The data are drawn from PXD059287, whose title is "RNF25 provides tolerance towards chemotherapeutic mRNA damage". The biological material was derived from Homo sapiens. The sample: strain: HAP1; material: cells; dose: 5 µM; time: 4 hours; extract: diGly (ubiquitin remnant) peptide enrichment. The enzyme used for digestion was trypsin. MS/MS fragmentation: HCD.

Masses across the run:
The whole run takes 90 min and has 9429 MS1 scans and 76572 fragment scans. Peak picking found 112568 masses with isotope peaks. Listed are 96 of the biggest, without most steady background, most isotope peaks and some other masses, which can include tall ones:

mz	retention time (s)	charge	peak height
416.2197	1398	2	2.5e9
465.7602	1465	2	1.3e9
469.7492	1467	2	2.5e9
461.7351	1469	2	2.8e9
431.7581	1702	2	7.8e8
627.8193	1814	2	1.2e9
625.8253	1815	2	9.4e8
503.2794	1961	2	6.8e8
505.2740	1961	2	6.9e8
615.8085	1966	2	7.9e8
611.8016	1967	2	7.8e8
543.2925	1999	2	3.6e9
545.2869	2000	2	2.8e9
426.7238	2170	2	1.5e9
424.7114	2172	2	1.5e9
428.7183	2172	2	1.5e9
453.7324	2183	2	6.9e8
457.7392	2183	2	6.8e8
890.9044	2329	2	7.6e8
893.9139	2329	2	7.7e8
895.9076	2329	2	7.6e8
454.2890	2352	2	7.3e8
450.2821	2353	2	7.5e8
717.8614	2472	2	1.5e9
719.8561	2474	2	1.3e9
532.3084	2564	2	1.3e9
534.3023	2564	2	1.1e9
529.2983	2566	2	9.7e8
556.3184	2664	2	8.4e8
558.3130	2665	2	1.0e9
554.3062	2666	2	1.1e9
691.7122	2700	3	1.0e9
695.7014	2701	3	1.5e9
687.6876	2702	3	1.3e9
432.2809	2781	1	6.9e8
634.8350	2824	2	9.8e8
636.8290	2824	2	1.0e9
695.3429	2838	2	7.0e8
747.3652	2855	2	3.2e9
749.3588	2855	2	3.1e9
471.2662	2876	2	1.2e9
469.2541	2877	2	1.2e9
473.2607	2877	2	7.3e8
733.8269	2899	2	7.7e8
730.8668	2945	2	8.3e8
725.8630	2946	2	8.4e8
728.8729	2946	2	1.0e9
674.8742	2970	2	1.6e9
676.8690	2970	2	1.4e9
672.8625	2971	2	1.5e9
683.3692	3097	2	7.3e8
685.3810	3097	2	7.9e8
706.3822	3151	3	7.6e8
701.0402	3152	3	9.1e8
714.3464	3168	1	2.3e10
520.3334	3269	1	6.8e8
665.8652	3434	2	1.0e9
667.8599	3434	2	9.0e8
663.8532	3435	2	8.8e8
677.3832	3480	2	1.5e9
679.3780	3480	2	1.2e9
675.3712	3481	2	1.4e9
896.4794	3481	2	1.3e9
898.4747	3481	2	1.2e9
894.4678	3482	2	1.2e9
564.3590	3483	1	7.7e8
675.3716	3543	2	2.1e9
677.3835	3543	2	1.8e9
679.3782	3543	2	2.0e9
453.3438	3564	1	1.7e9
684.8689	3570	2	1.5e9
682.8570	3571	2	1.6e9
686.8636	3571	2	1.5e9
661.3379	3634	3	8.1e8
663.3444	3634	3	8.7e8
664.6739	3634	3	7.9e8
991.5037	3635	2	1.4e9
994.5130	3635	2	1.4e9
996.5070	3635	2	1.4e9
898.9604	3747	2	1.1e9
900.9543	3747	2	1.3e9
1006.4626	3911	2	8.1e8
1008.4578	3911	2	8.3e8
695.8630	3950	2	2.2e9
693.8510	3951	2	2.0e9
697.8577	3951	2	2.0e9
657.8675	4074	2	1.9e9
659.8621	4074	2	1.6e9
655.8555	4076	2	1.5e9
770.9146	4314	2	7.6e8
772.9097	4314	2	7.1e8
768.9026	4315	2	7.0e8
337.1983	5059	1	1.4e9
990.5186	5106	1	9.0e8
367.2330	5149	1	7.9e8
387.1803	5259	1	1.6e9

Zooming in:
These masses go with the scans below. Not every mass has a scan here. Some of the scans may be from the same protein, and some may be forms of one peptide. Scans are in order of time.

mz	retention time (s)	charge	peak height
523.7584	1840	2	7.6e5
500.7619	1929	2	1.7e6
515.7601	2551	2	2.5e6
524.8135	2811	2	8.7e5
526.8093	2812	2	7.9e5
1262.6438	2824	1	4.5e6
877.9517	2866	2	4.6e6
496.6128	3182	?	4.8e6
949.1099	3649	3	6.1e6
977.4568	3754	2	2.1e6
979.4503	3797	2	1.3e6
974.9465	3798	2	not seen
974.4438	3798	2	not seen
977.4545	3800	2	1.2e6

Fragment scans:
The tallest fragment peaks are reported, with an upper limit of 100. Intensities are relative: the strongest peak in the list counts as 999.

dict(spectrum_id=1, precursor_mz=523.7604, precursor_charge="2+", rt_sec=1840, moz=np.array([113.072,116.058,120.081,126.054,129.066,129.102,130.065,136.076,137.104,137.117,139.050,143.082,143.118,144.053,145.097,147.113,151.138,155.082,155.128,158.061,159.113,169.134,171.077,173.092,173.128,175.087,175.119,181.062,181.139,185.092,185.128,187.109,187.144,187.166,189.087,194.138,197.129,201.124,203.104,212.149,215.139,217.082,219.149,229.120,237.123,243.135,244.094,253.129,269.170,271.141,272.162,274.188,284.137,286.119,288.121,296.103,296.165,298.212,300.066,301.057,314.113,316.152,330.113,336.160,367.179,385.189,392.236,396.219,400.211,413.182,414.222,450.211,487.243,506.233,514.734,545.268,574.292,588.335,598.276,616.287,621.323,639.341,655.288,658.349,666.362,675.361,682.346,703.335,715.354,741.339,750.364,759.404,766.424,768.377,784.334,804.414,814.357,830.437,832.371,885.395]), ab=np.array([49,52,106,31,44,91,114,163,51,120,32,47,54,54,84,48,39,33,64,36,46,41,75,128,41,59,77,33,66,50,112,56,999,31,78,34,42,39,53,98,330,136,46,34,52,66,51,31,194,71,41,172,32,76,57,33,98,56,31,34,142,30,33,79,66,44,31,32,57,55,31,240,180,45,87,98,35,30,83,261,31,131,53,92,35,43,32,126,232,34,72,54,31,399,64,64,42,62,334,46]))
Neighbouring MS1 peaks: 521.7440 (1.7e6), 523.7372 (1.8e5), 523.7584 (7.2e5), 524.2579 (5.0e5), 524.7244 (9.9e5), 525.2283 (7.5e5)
Ion assignments: y1 +R[+10.0083] 185.128 | y2 +L 298.212 | y4 +M[+15.9949]E 574.292 | y5 +E 703.335 | y6 +E 832.371 | b2 +TL 215.139 | y6-CH4SO 768.377 | y6-H2O 814.357 | b2-H2O 197.129 | a2 187.144
Peptide call: TLEEM[+15.9949]ELR[+10.0083]
Assignment confidence: high, 99%
Alternative assignments: none close
Protein: ELKS/Rab6-interacting/CAST family member 1 (ERC1, Q8IUD2) (or a close relative)

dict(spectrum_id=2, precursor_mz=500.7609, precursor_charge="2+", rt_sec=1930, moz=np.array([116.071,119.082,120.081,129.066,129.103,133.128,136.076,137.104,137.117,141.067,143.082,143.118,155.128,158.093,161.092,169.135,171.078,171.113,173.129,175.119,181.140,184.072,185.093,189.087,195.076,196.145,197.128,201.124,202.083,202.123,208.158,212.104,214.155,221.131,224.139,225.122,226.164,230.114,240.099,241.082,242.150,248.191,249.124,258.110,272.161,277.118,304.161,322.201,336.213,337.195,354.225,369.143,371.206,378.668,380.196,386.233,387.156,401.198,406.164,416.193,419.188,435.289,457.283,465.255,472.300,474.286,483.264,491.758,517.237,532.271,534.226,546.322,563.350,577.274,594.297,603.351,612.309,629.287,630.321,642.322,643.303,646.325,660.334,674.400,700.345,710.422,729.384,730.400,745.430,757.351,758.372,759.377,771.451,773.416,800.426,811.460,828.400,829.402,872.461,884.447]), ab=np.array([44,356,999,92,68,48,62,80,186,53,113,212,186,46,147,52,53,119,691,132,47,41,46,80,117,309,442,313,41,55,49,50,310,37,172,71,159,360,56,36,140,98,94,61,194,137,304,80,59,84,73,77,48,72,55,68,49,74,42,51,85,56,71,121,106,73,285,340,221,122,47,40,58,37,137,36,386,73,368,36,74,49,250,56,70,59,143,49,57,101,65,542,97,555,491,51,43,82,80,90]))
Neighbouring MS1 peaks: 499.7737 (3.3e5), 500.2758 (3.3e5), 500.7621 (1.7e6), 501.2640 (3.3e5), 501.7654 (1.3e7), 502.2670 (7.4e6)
Ion assignments: y1 +K[+8.0142] 155.128 | y2 +A 226.164 | y3 +Q 354.225 | y4 +E 483.264 | y5 +E 612.309 | y6 +F 759.377 | y6²⁺ 380.196 | y7 +L 872.461 | b2 +QL 242.150 | y1-H2O 137.117 | y3-H2O 336.213 | y3-NH3 337.195 | y4-H2O 465.255 | y5-H2O 594.297 | b2-H2O 224.139 | b2-NH3 225.122 | b3-H2O 371.206 | b6-H2O 757.351 | a2 214.155 | parent-H2O²⁺ 491.758 | internal-FEE 406.164 | imm. F 120.081
Peptide call: QLFEEQAK[+8.0142]
Assignment confidence: high, 99%
Alternative assignments: none close
Protein: Lysine--tRNA ligase (KARS1, Q15046)

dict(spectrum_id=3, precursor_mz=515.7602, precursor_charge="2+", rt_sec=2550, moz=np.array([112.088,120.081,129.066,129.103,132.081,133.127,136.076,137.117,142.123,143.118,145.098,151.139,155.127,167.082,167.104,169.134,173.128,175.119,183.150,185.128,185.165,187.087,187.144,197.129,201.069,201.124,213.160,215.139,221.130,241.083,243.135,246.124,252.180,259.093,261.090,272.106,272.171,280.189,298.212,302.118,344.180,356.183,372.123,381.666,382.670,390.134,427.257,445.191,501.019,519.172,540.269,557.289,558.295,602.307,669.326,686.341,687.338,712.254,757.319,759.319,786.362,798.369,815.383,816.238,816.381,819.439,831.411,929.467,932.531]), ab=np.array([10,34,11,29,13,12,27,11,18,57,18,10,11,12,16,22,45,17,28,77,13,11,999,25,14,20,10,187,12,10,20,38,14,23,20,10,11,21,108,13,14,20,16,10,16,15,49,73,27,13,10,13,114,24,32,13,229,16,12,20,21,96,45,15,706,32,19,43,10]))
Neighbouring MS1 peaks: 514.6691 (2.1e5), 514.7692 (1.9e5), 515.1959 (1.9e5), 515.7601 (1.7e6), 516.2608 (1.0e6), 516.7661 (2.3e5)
Compared with scan 1, the neutral mass is about 16.00 Da lighter. The peaks in common include scan 1's b2, y1 and y2. Shifted by that mass: that scan's y4 to 558.295, y5 to 687.338, y6 to 816.381.
Ion assignments: y1 +R[+10.0083] 185.128 | y2 +L 298.212 | y3 +E 427.257 | y4 +M 558.295 | y5 +E 687.338 | y6 +E 816.381 | y7 +L 929.467 | b2 +TL 215.139 | b3 +E 344.180 | y5-H2O 669.326 | y6-H2O 798.369 | b2-H2O 197.129 | a2 187.144 | internal-EE-H2O 241.083 | internal-LE 243.135 | internal-EE 259.093 | internal-EM 261.090 | internal-EEM-H2O 372.123 | internal-EEM 390.134
Peptide call: TLEEMELR[+10.0083]
Assignment confidence: high, 99%
Alternative assignments: none close
Protein: ELKS/Rab6-interacting/CAST family member 1 (ERC1, Q8IUD2) (or a close relative)

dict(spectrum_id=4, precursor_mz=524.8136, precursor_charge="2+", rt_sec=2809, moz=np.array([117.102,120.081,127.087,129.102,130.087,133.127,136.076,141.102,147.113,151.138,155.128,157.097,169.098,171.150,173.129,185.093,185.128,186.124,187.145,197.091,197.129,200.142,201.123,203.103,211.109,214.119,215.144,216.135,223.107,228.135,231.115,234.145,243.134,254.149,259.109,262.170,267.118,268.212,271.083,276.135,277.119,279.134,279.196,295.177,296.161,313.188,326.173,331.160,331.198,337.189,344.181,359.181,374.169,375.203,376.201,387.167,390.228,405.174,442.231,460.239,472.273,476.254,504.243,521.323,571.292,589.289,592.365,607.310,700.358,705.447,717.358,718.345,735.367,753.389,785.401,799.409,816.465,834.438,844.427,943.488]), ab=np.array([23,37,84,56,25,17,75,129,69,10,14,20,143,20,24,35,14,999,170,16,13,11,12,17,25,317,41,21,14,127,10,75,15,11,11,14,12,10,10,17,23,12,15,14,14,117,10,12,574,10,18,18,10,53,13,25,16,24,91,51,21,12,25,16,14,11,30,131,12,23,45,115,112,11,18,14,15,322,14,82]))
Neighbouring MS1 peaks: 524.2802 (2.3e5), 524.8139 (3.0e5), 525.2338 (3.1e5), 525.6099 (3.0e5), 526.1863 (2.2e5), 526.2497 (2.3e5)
Ion assignments: y1 +K[+4.0251] 151.138 | y2 +Q 279.196 | y4 +LE 521.323 | y5 +A 592.365 | y6 +I 705.447 | b3 +TLE 344.181 | y1-H2O 133.127 | y2-NH3 262.170 | y3-H2O 390.228 | b2-H2O 197.129 | b3-H2O 326.173 | a2 187.145
Peptide call: TLEIALEQK[+4.0251]
Assignment confidence: medium, 80%
Alternative assignments: none close
Protein: ELKS/Rab6-interacting/CAST family member 1 (ERC1, Q8IUD2), if the peptide is right

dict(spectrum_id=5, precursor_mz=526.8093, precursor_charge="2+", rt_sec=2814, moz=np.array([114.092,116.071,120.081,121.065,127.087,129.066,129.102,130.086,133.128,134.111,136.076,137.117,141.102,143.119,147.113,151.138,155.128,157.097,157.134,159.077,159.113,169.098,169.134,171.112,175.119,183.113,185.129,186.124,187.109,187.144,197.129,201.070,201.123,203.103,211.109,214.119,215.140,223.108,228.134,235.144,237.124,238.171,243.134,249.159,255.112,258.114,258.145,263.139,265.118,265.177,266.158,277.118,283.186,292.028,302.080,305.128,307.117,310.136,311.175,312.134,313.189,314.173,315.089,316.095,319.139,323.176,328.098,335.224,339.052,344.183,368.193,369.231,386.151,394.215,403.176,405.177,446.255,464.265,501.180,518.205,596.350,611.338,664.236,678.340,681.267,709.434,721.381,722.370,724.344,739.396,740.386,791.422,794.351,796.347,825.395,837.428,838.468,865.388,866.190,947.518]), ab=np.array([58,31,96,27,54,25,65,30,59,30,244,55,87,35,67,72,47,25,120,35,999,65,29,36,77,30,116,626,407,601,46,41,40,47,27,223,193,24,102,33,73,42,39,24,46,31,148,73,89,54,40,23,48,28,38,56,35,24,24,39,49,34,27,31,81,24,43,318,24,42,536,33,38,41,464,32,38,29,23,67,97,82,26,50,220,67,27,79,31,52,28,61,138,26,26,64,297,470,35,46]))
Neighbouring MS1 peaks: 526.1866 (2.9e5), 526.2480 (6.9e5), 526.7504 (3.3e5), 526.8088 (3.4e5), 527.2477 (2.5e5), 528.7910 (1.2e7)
Ion assignments: y1 +K[+8.0142] 155.128 | y2 +Q 283.186 | y5 +ALE 596.350 | y6 +I 709.434 | y7 +E 838.468 | b2 +TL 215.140 | b3 +E 344.183 | y1-H2O 137.117 | y2-H2O 265.177 | y2-NH3 266.158 | y3-H2O 394.215 | b2-H2O 197.129 | a2 187.144
Peptide call: TLEIALEQK[+8.0142]
Assignment confidence: medium, 65%
Alternative assignments: none close
Protein: ELKS/Rab6-interacting/CAST family member 1 (ERC1, Q8IUD2), if the peptide is right

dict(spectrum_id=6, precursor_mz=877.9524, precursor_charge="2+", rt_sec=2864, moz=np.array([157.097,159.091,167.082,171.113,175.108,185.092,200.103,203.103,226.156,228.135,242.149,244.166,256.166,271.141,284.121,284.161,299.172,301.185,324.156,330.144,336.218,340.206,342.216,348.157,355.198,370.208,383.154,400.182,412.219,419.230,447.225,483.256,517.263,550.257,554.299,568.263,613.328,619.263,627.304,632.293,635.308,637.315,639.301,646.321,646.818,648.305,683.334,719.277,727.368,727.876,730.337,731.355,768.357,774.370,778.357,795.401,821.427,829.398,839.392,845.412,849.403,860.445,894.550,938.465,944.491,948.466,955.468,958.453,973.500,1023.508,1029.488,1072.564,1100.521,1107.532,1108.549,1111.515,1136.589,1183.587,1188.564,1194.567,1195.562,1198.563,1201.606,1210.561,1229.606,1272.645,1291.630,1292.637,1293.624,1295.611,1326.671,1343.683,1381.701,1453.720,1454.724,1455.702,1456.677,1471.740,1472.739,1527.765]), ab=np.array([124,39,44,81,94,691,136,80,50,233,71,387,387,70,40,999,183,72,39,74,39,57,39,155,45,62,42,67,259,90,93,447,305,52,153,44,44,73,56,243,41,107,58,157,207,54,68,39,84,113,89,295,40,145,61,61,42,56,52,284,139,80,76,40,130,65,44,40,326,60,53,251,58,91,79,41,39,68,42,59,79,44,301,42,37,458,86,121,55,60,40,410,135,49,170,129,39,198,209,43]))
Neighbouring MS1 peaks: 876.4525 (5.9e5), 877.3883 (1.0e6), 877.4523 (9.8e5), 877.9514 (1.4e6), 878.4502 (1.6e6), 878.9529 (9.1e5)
Ion assignments: y2 +PK 244.166 | y5 +GSE 517.263 | y6 +D 632.293 | y7 +V 731.355 | y8 +K[+114.0429] 973.500 | y9 +V 1072.564 | y10 +E 1201.606 | y11 +A 1272.645 | y12 +A 1343.683 | y13 +Q 1471.740 | y15²⁺ +AV 821.427 | b2 +[+42.0106]-AA 185.092 | b3 +V 284.161 | b4 +Q 412.219 | b5 +A 483.256 | b6 +A 554.299 | b7 +E 683.334 | y2-H2O 226.156 | y3-H2O 355.198 | y10-H2O 1183.587 | y13-H2O 1453.720 | y13-NH3 1454.724 | y13-H2O²⁺ 727.368 | b2-H2O 167.082 | a2 157.097 | a3 256.166 | internal-AV 171.113 | internal-QA 200.103 | internal-VQ 228.135 | internal-QAA 271.141 | internal-AVQ 299.172 | internal-VK[+114.0429] 342.216 | internal-AVQA 370.208 | internal-QAAE 400.182 | y13 M+1 1472.739
Peptide call: [+42.0106]-AAVQAAEVK[+114.0429]VDGSEPK
Assignment confidence: high, 99%
Alternative assignments: none close
Protein: Lysine--tRNA ligase (KARS1, Q15046)

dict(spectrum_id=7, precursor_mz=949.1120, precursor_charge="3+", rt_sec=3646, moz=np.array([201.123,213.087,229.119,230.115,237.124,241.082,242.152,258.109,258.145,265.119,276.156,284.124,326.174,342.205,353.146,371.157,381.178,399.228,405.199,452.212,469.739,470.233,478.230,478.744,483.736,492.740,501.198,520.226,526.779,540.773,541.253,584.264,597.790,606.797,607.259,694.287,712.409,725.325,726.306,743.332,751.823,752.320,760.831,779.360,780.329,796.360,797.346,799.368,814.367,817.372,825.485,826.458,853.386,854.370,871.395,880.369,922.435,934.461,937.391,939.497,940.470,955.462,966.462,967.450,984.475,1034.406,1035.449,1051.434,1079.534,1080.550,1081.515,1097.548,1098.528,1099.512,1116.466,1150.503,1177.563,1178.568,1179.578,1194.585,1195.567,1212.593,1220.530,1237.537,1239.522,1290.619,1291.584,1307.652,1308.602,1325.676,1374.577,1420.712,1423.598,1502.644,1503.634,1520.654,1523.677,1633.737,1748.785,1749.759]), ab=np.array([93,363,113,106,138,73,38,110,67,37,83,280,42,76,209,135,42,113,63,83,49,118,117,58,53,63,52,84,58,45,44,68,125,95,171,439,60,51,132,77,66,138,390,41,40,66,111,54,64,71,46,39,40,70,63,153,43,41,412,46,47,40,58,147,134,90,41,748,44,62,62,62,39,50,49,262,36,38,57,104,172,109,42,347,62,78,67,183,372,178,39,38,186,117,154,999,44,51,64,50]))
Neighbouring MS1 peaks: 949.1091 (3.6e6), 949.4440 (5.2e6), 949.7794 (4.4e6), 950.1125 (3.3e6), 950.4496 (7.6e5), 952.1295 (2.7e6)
Ion assignments: y2 +EK 276.156 | y3 +E 405.199 | y4 +D 520.226 | y5 +S 607.259 | y6 +S 694.287 | y7 +W 880.369 | y8 +G 937.391 | y9 +N 1051.434 | y10 +V 1150.503 | y11 +S 1237.537 | y13 +DA 1423.598 | y14 +P 1520.654 | y14²⁺ 760.831 | y15 +L 1633.737 | y15²⁺ 817.372 | b2 +QE 258.109 | b4 +EN 501.198 | b5 +K[+114.0429] 743.332 | b6 +A 814.367 | b7 +G 871.395 | b8 +L 984.475 | b8²⁺ 492.740 | b10 +LD 1212.593 | b10²⁺ 606.797 | b11 +L 1325.676 | y2-H2O 258.145 | y9-NH3 1034.406 | y14-H2O 1502.644 | y14-NH3 1503.634 | y14-H2O²⁺ 751.823 | y14-NH3²⁺ 752.320 | b2-NH3 241.082 | b5-H2O 725.325 | b5-NH3 726.306 | b6-H2O 796.360 | b6-NH3 797.346 | b7-H2O 853.386 | b7-NH3 854.370 | b8-H2O 966.462 | b8-NH3 967.450 | b8-H2O²⁺ 483.736 | b9-NH3²⁺ 540.773 | b10-H2O 1194.585 | b10-NH3 1195.567 | b10-H2O²⁺ 597.790 | b11-H2O 1307.652 | a2 230.115 | internal-LD-CO 201.123 | internal-PD 213.087 | internal-LD 229.119 | internal-AGL 242.152 | internal-PDA 284.124 | internal-DLP 326.174 | internal-LLD 342.205 | internal-PDAS 371.157 | internal-PDASVN 584.264
Peptide call: QEENK[+114.0429]AGLLDLPDASVNGWSSDEEK
Assignment confidence: high, 99%
Alternative assignments: none close
Protein: V-type proton ATPase 116 kDa subunit a 3 (TCIRG1, Q13488)

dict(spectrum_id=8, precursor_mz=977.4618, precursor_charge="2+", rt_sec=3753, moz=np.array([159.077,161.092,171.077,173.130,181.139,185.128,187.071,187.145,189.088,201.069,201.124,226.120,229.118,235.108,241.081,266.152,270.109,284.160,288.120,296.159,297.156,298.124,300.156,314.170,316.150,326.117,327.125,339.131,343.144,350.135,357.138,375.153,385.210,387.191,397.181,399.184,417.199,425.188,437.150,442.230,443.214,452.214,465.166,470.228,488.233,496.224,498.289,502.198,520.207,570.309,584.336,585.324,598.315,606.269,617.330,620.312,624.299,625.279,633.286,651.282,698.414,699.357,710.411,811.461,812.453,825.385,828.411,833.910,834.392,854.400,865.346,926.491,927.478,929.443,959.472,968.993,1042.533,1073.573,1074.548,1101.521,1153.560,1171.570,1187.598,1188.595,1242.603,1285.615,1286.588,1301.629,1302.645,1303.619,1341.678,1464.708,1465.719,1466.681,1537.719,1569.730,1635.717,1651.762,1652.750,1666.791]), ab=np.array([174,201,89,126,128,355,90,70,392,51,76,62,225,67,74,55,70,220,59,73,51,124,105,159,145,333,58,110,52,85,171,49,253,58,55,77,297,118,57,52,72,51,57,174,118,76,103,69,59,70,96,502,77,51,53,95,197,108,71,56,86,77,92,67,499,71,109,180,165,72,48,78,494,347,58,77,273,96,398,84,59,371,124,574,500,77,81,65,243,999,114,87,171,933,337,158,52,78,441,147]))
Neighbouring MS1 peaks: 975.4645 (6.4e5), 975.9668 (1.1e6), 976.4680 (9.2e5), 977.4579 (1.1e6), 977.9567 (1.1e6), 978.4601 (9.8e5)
Ion assignments: y1 +R[+6.0201] 181.139 | y4 +NFQ 570.309 | y5 +E 699.357 | y7 +TE 929.443 | y8 +L 1042.533 | y9 +E 1171.570 | y10 +A 1242.603 | y11 +V 1341.678 | y12 +C[+125.0477] 1569.730 | y13 +P 1666.791 | b2 +TG 159.077 | b3 +E 288.120 | y9-H2O 1153.560 | y13-NH3²⁺ 825.385 | b3-H2O 270.109
Peptide call: TGEPC[+125.0477]VAELTEENFQR[+6.0201]
Assignment confidence: fairly high, 90%
Alternative assignments: none close
Protein: ELKS/Rab6-interacting/CAST family member 1 (ERC1, Q8IUD2)

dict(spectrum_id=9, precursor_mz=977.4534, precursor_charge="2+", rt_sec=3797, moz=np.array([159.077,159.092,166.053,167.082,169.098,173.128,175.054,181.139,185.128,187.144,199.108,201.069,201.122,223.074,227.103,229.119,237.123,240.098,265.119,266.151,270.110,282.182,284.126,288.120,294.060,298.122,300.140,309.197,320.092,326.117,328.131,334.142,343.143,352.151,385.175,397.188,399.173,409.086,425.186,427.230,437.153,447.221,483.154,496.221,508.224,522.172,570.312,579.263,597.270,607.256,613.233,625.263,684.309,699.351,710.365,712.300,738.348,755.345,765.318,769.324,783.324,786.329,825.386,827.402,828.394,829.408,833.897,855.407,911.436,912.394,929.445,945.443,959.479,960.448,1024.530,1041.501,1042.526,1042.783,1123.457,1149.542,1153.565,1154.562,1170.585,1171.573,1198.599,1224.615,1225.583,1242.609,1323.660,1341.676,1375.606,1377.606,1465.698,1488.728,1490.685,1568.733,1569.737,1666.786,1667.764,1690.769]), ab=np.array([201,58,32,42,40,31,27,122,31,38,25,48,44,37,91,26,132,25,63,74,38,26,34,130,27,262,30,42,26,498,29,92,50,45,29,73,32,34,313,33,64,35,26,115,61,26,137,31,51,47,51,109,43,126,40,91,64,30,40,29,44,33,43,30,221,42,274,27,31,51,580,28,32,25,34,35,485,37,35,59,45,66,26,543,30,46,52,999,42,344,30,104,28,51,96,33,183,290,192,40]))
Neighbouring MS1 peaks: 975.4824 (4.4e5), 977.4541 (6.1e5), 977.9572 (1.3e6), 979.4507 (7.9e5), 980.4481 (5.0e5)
The same precursor as scan 8. Shared peaks include that scan's y5, y7, y8, y9, y10, y11, y12 and y13.
Ion assignments: y1 +R[+6.0201] 181.139 | y2 +Q 309.197 | y4 +NF 570.312 | y5 +E 699.351 | y6 +E 828.394 | y7 +T 929.445 | y8 +L 1042.526 | y9 +E 1171.573 | y10 +A 1242.609 | y11 +V 1341.676 | y12 +C[+125.0477] 1569.737 | y13 +P 1666.786 | y13²⁺ 833.897 | b2 +TG 159.077 | b3 +E 288.120 | b4 +P 385.175 | b5 +C[+125.0477] 613.233 | b6 +V 712.300 | y7-H2O 911.436 | y8-H2O 1024.530 | y9-H2O 1153.565 | y10-NH3 1225.583 | y11-H2O 1323.660 | y13-NH3²⁺ 825.386 | b3-H2O 270.110 | b7-H2O 765.318 | internal-EP-CO 199.108 | internal-EP 227.103 | internal-GEP 284.126 | internal-PC[+125.0477]-CO 298.122 | internal-C[+125.0477]V-CO 300.140 | internal-PC[+125.0477] 326.117 | internal-C[+125.0477]V 328.131 | internal-C[+125.0477]VA 399.173 | internal-PC[+125.0477]V 425.186 | internal-PC[+125.0477]VA 496.221 | internal-PC[+125.0477]VAE 625.263 | internal-PC[+125.0477]VAEL 738.348
Peptide call: TGEPC[+125.0477]VAELTEENFQR[+6.0201]
Assignment confidence: fairly high, 90%
Alternative assignments: none close
Protein: ELKS/Rab6-interacting/CAST family member 1 (ERC1, Q8IUD2)

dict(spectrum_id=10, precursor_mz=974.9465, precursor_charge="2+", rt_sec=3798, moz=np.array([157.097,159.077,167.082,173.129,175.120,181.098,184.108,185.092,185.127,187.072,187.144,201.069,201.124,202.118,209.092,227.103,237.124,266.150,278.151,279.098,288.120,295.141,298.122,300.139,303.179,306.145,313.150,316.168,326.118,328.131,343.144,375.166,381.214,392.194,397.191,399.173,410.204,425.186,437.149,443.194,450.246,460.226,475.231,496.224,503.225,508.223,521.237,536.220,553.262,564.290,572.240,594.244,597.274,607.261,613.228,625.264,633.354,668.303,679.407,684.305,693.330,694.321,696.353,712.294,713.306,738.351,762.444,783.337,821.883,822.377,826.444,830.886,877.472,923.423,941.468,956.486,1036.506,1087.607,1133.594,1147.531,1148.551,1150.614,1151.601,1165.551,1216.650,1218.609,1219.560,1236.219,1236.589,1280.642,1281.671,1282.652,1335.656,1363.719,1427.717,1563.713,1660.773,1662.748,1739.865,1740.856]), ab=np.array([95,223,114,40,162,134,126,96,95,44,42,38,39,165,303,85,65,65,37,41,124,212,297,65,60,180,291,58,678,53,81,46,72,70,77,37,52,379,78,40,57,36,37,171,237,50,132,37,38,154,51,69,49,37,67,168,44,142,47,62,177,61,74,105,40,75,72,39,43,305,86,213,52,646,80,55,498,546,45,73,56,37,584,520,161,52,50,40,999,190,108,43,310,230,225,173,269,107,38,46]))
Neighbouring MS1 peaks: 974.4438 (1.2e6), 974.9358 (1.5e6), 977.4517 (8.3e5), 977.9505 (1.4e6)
Ion assignments: y1 +R 175.120 | y2 +Q 303.179 | y3 +F 450.246 | y4 +N 564.290 | y5 +E 693.330 | y6 +E 822.377 | y7 +T 923.423 | y8 +L 1036.506 | y9 +E 1165.551 | y10 +A 1236.589 | y11 +V 1335.656 | y12 +C[+125.0477] 1563.713 | y13 +P 1660.773 | y13²⁺ 830.886 | b2 +TG 159.077 | b3 +E 288.120 | b5 +PC[+125.0477] 613.228 | b6 +V 712.294 | b7 +A 783.337 | y9-H2O 1147.531 | y10-NH3 1219.560 | y13-H2O²⁺ 821.883 | a6 684.305 | internal-C[+125.0477]VA 399.173 | internal-PC[+125.0477]V 425.186 | internal-PC[+125.0477]VA 496.224 | internal-PC[+125.0477]VAE 625.264 | internal-PC[+125.0477]VAEL 738.351
Peptide call: TGEPC[+125.0477]VAELTEENFQR selected as M+1
Assignment confidence: fairly high, 90%
Alternative assignments: none close
Protein: ELKS/Rab6-interacting/CAST family member 1 (ERC1, Q8IUD2)

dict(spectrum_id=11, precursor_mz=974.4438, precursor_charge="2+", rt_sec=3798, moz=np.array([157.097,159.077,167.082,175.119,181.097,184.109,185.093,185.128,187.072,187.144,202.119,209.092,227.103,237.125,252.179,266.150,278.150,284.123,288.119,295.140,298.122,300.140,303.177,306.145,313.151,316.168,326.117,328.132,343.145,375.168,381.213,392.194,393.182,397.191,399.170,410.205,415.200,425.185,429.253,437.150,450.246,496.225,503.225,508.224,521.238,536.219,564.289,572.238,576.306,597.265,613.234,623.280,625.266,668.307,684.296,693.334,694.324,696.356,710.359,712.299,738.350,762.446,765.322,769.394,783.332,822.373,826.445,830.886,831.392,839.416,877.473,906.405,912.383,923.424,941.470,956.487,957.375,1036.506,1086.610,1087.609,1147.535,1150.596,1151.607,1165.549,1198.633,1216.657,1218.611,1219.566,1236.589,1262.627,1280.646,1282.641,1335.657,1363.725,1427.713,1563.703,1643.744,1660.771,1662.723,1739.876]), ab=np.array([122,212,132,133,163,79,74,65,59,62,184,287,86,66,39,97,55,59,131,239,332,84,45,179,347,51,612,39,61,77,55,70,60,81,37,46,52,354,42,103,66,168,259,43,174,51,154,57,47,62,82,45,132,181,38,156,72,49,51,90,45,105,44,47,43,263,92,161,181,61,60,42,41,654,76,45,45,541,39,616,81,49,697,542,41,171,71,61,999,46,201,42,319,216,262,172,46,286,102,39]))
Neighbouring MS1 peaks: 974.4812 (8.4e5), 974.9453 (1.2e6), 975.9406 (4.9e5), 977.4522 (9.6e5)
Against scan 9, the neutral mass is about 6.02 Da lighter. The peaks in common include scan 9's b2, b3, b5 and b6. Shifted by that mass: scan 9's y1 to 175.119, y2 to 303.177, y4 to 564.289, y5 to 693.334, y6 to 822.373.
Ion assignments: y1 +R 175.119 | y2 +Q 303.177 | y3 +F 450.246 | y4 +N 564.289 | y5 +E 693.334 | y6 +E 822.373 | y7 +T 923.424 | y8 +L 1036.506 | y9 +E 1165.549 | y10 +A 1236.589 | y11 +V 1335.657 | y12 +C[+125.0477] 1563.703 | y13 +P 1660.771 | y13²⁺ 830.886 | b2 +TG 159.077 | b3 +E 288.119 | b5 +PC[+125.0477] 613.234 | b6 +V 712.299 | b7 +A 783.332 | b8 +E 912.383 | y7-NH3 906.405 | y9-H2O 1147.535 | y10-NH3 1219.566 | y13-NH3 1643.744 | b7-H2O 765.322 | internal-GEP 284.123 | internal-C[+125.0477]VA 399.170 | internal-PC[+125.0477]V 425.185 | internal-PC[+125.0477]VA 496.225 | internal-PC[+125.0477]VAE 625.266 | internal-PC[+125.0477]VAEL 738.350 | y13²⁺ M+1 831.392
Peptide call: TGEPC[+125.0477]VAELTEENFQR
Assignment confidence: fairly high, 90%
Alternative assignments: none close
Protein: ELKS/Rab6-interacting/CAST family member 1 (ERC1, Q8IUD2)

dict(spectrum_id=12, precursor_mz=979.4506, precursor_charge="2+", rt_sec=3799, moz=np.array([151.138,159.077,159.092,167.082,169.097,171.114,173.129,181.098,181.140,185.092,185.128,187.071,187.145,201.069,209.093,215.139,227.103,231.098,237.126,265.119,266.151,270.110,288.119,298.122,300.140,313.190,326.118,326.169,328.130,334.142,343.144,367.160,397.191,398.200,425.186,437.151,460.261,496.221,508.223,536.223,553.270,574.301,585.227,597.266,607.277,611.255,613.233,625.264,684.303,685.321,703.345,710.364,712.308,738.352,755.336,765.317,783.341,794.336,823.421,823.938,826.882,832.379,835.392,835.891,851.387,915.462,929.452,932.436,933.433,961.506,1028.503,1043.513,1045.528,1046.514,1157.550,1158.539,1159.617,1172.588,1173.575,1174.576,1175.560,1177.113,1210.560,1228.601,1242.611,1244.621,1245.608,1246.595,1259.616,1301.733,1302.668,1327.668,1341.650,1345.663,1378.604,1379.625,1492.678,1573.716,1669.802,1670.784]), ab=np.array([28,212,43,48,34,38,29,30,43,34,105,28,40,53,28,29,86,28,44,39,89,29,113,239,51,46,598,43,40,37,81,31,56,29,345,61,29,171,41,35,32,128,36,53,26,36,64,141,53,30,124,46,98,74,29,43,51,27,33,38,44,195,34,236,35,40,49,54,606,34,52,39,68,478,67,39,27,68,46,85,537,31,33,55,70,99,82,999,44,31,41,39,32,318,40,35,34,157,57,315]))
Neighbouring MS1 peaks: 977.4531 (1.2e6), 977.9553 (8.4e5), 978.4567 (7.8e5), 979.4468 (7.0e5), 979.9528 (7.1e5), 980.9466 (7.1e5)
Compared with scan 11, this peptide measures about 10.01 Da heavier. Shared peaks include that scan's b2, b3, b5, b6 and b7. Moved by the same mass: scan 11's y1 to 185.128, y2 to 313.190, y3 to 460.261, y4 to 574.301, y5 to 703.345.
Ion assignments: y1 +R[+10.0083] 185.128 | y2 +Q 313.190 | y3 +F 460.261 | y4 +N 574.301 | y5 +E 703.345 | y6 +E 832.379 | y7 +T 933.433 | y8 +L 1046.514 | y9 +E 1175.560 | y10 +A 1246.595 | y11 +V 1345.663 | y12 +C[+125.0477] 1573.716 | y13 +P 1670.784 | y13²⁺ 835.891 | b2 +TG 159.077 | b3 +E 288.119 | b5 +PC[+125.0477] 613.233 | b6 +V 712.308 | b7 +A 783.341 | y5-H2O 685.321 | y8-H2O 1028.503 | y9-H2O 1157.550 | y9-NH3 1158.539 | y10-H2O 1228.601 | y11-H2O 1327.668 | y13-H2O²⁺ 826.882 | b3-H2O 270.110 | b4-H2O 367.160 | b7-H2O 765.317 | a6 684.303 | a7 755.336 | internal-VA 171.114 | internal-GE 187.071 | internal-LT-CO 187.145 | internal-EP-H2O 209.093 | internal-LT 215.139 | internal-EP 227.103 | internal-TE 231.098 | internal-PC[+125.0477]-CO 298.122 | internal-PC[+125.0477] 326.118 | internal-PC[+125.0477]V 425.186 | internal-PC[+125.0477]VA 496.221 | internal-PC[+125.0477]VAE 625.264 | internal-PC[+125.0477]VAEL 738.352
Peptide call: TGEPC[+125.0477]VAELTEENFQR[+10.0083]
Assignment confidence: fairly high, 90%
Alternative assignments: none close
Protein: ELKS/Rab6-interacting/CAST family member 1 (ERC1, Q8IUD2)

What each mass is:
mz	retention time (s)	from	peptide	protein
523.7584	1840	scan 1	TLEEM[+15.9949]ELR[+10.0083]	ERC1 (or a close relative)
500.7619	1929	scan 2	QLFEEQAK[+8.0142]	KARS1
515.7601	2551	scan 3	TLEEMELR[+10.0083]	ERC1 (or a close relative)
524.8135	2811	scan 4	TLEIALEQK[+4.0251] (uncertain)	ERC1, if the peptide is right
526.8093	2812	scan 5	TLEIALEQK[+8.0142] (uncertain)	ERC1, if the peptide is right
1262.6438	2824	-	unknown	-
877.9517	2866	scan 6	[+42.0106]-AAVQAAEVK[+114.0429]VDGSEPK	KARS1
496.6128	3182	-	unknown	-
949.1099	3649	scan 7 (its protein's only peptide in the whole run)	QEENK[+114.0429]AGLLDLPDASVNGWSSDEEK	TCIRG1 (rests on one peptide)
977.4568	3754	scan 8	TGEPC[+125.0477]VAELTEENFQR[+6.0201]	ERC1
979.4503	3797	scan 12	TGEPC[+125.0477]VAELTEENFQR[+10.0083]	ERC1
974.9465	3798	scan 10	TGEPC[+125.0477]VAELTEENFQR selected as M+1	ERC1
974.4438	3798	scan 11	TGEPC[+125.0477]VAELTEENFQR	ERC1
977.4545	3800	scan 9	TGEPC[+125.0477]VAELTEENFQR[+6.0201]	ERC1

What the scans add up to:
- Scans 1, 3, 8, 9, 10, 11 and 12: 2 peptides of ELKS/Rab6-interacting/CAST family member 1 (ERC1, Q8IUD2). These scans cover residues 254-269 and 287-294 of its 1116 residues. 1 of the peptides could also come from a close relative. Scans 4 and 5 may belong here too.
- Scans 2 and 6: 2 peptides of Lysine--tRNA ligase (KARS1, Q15046). These scans cover residues 2-17 and 510-517 of its 597 residues.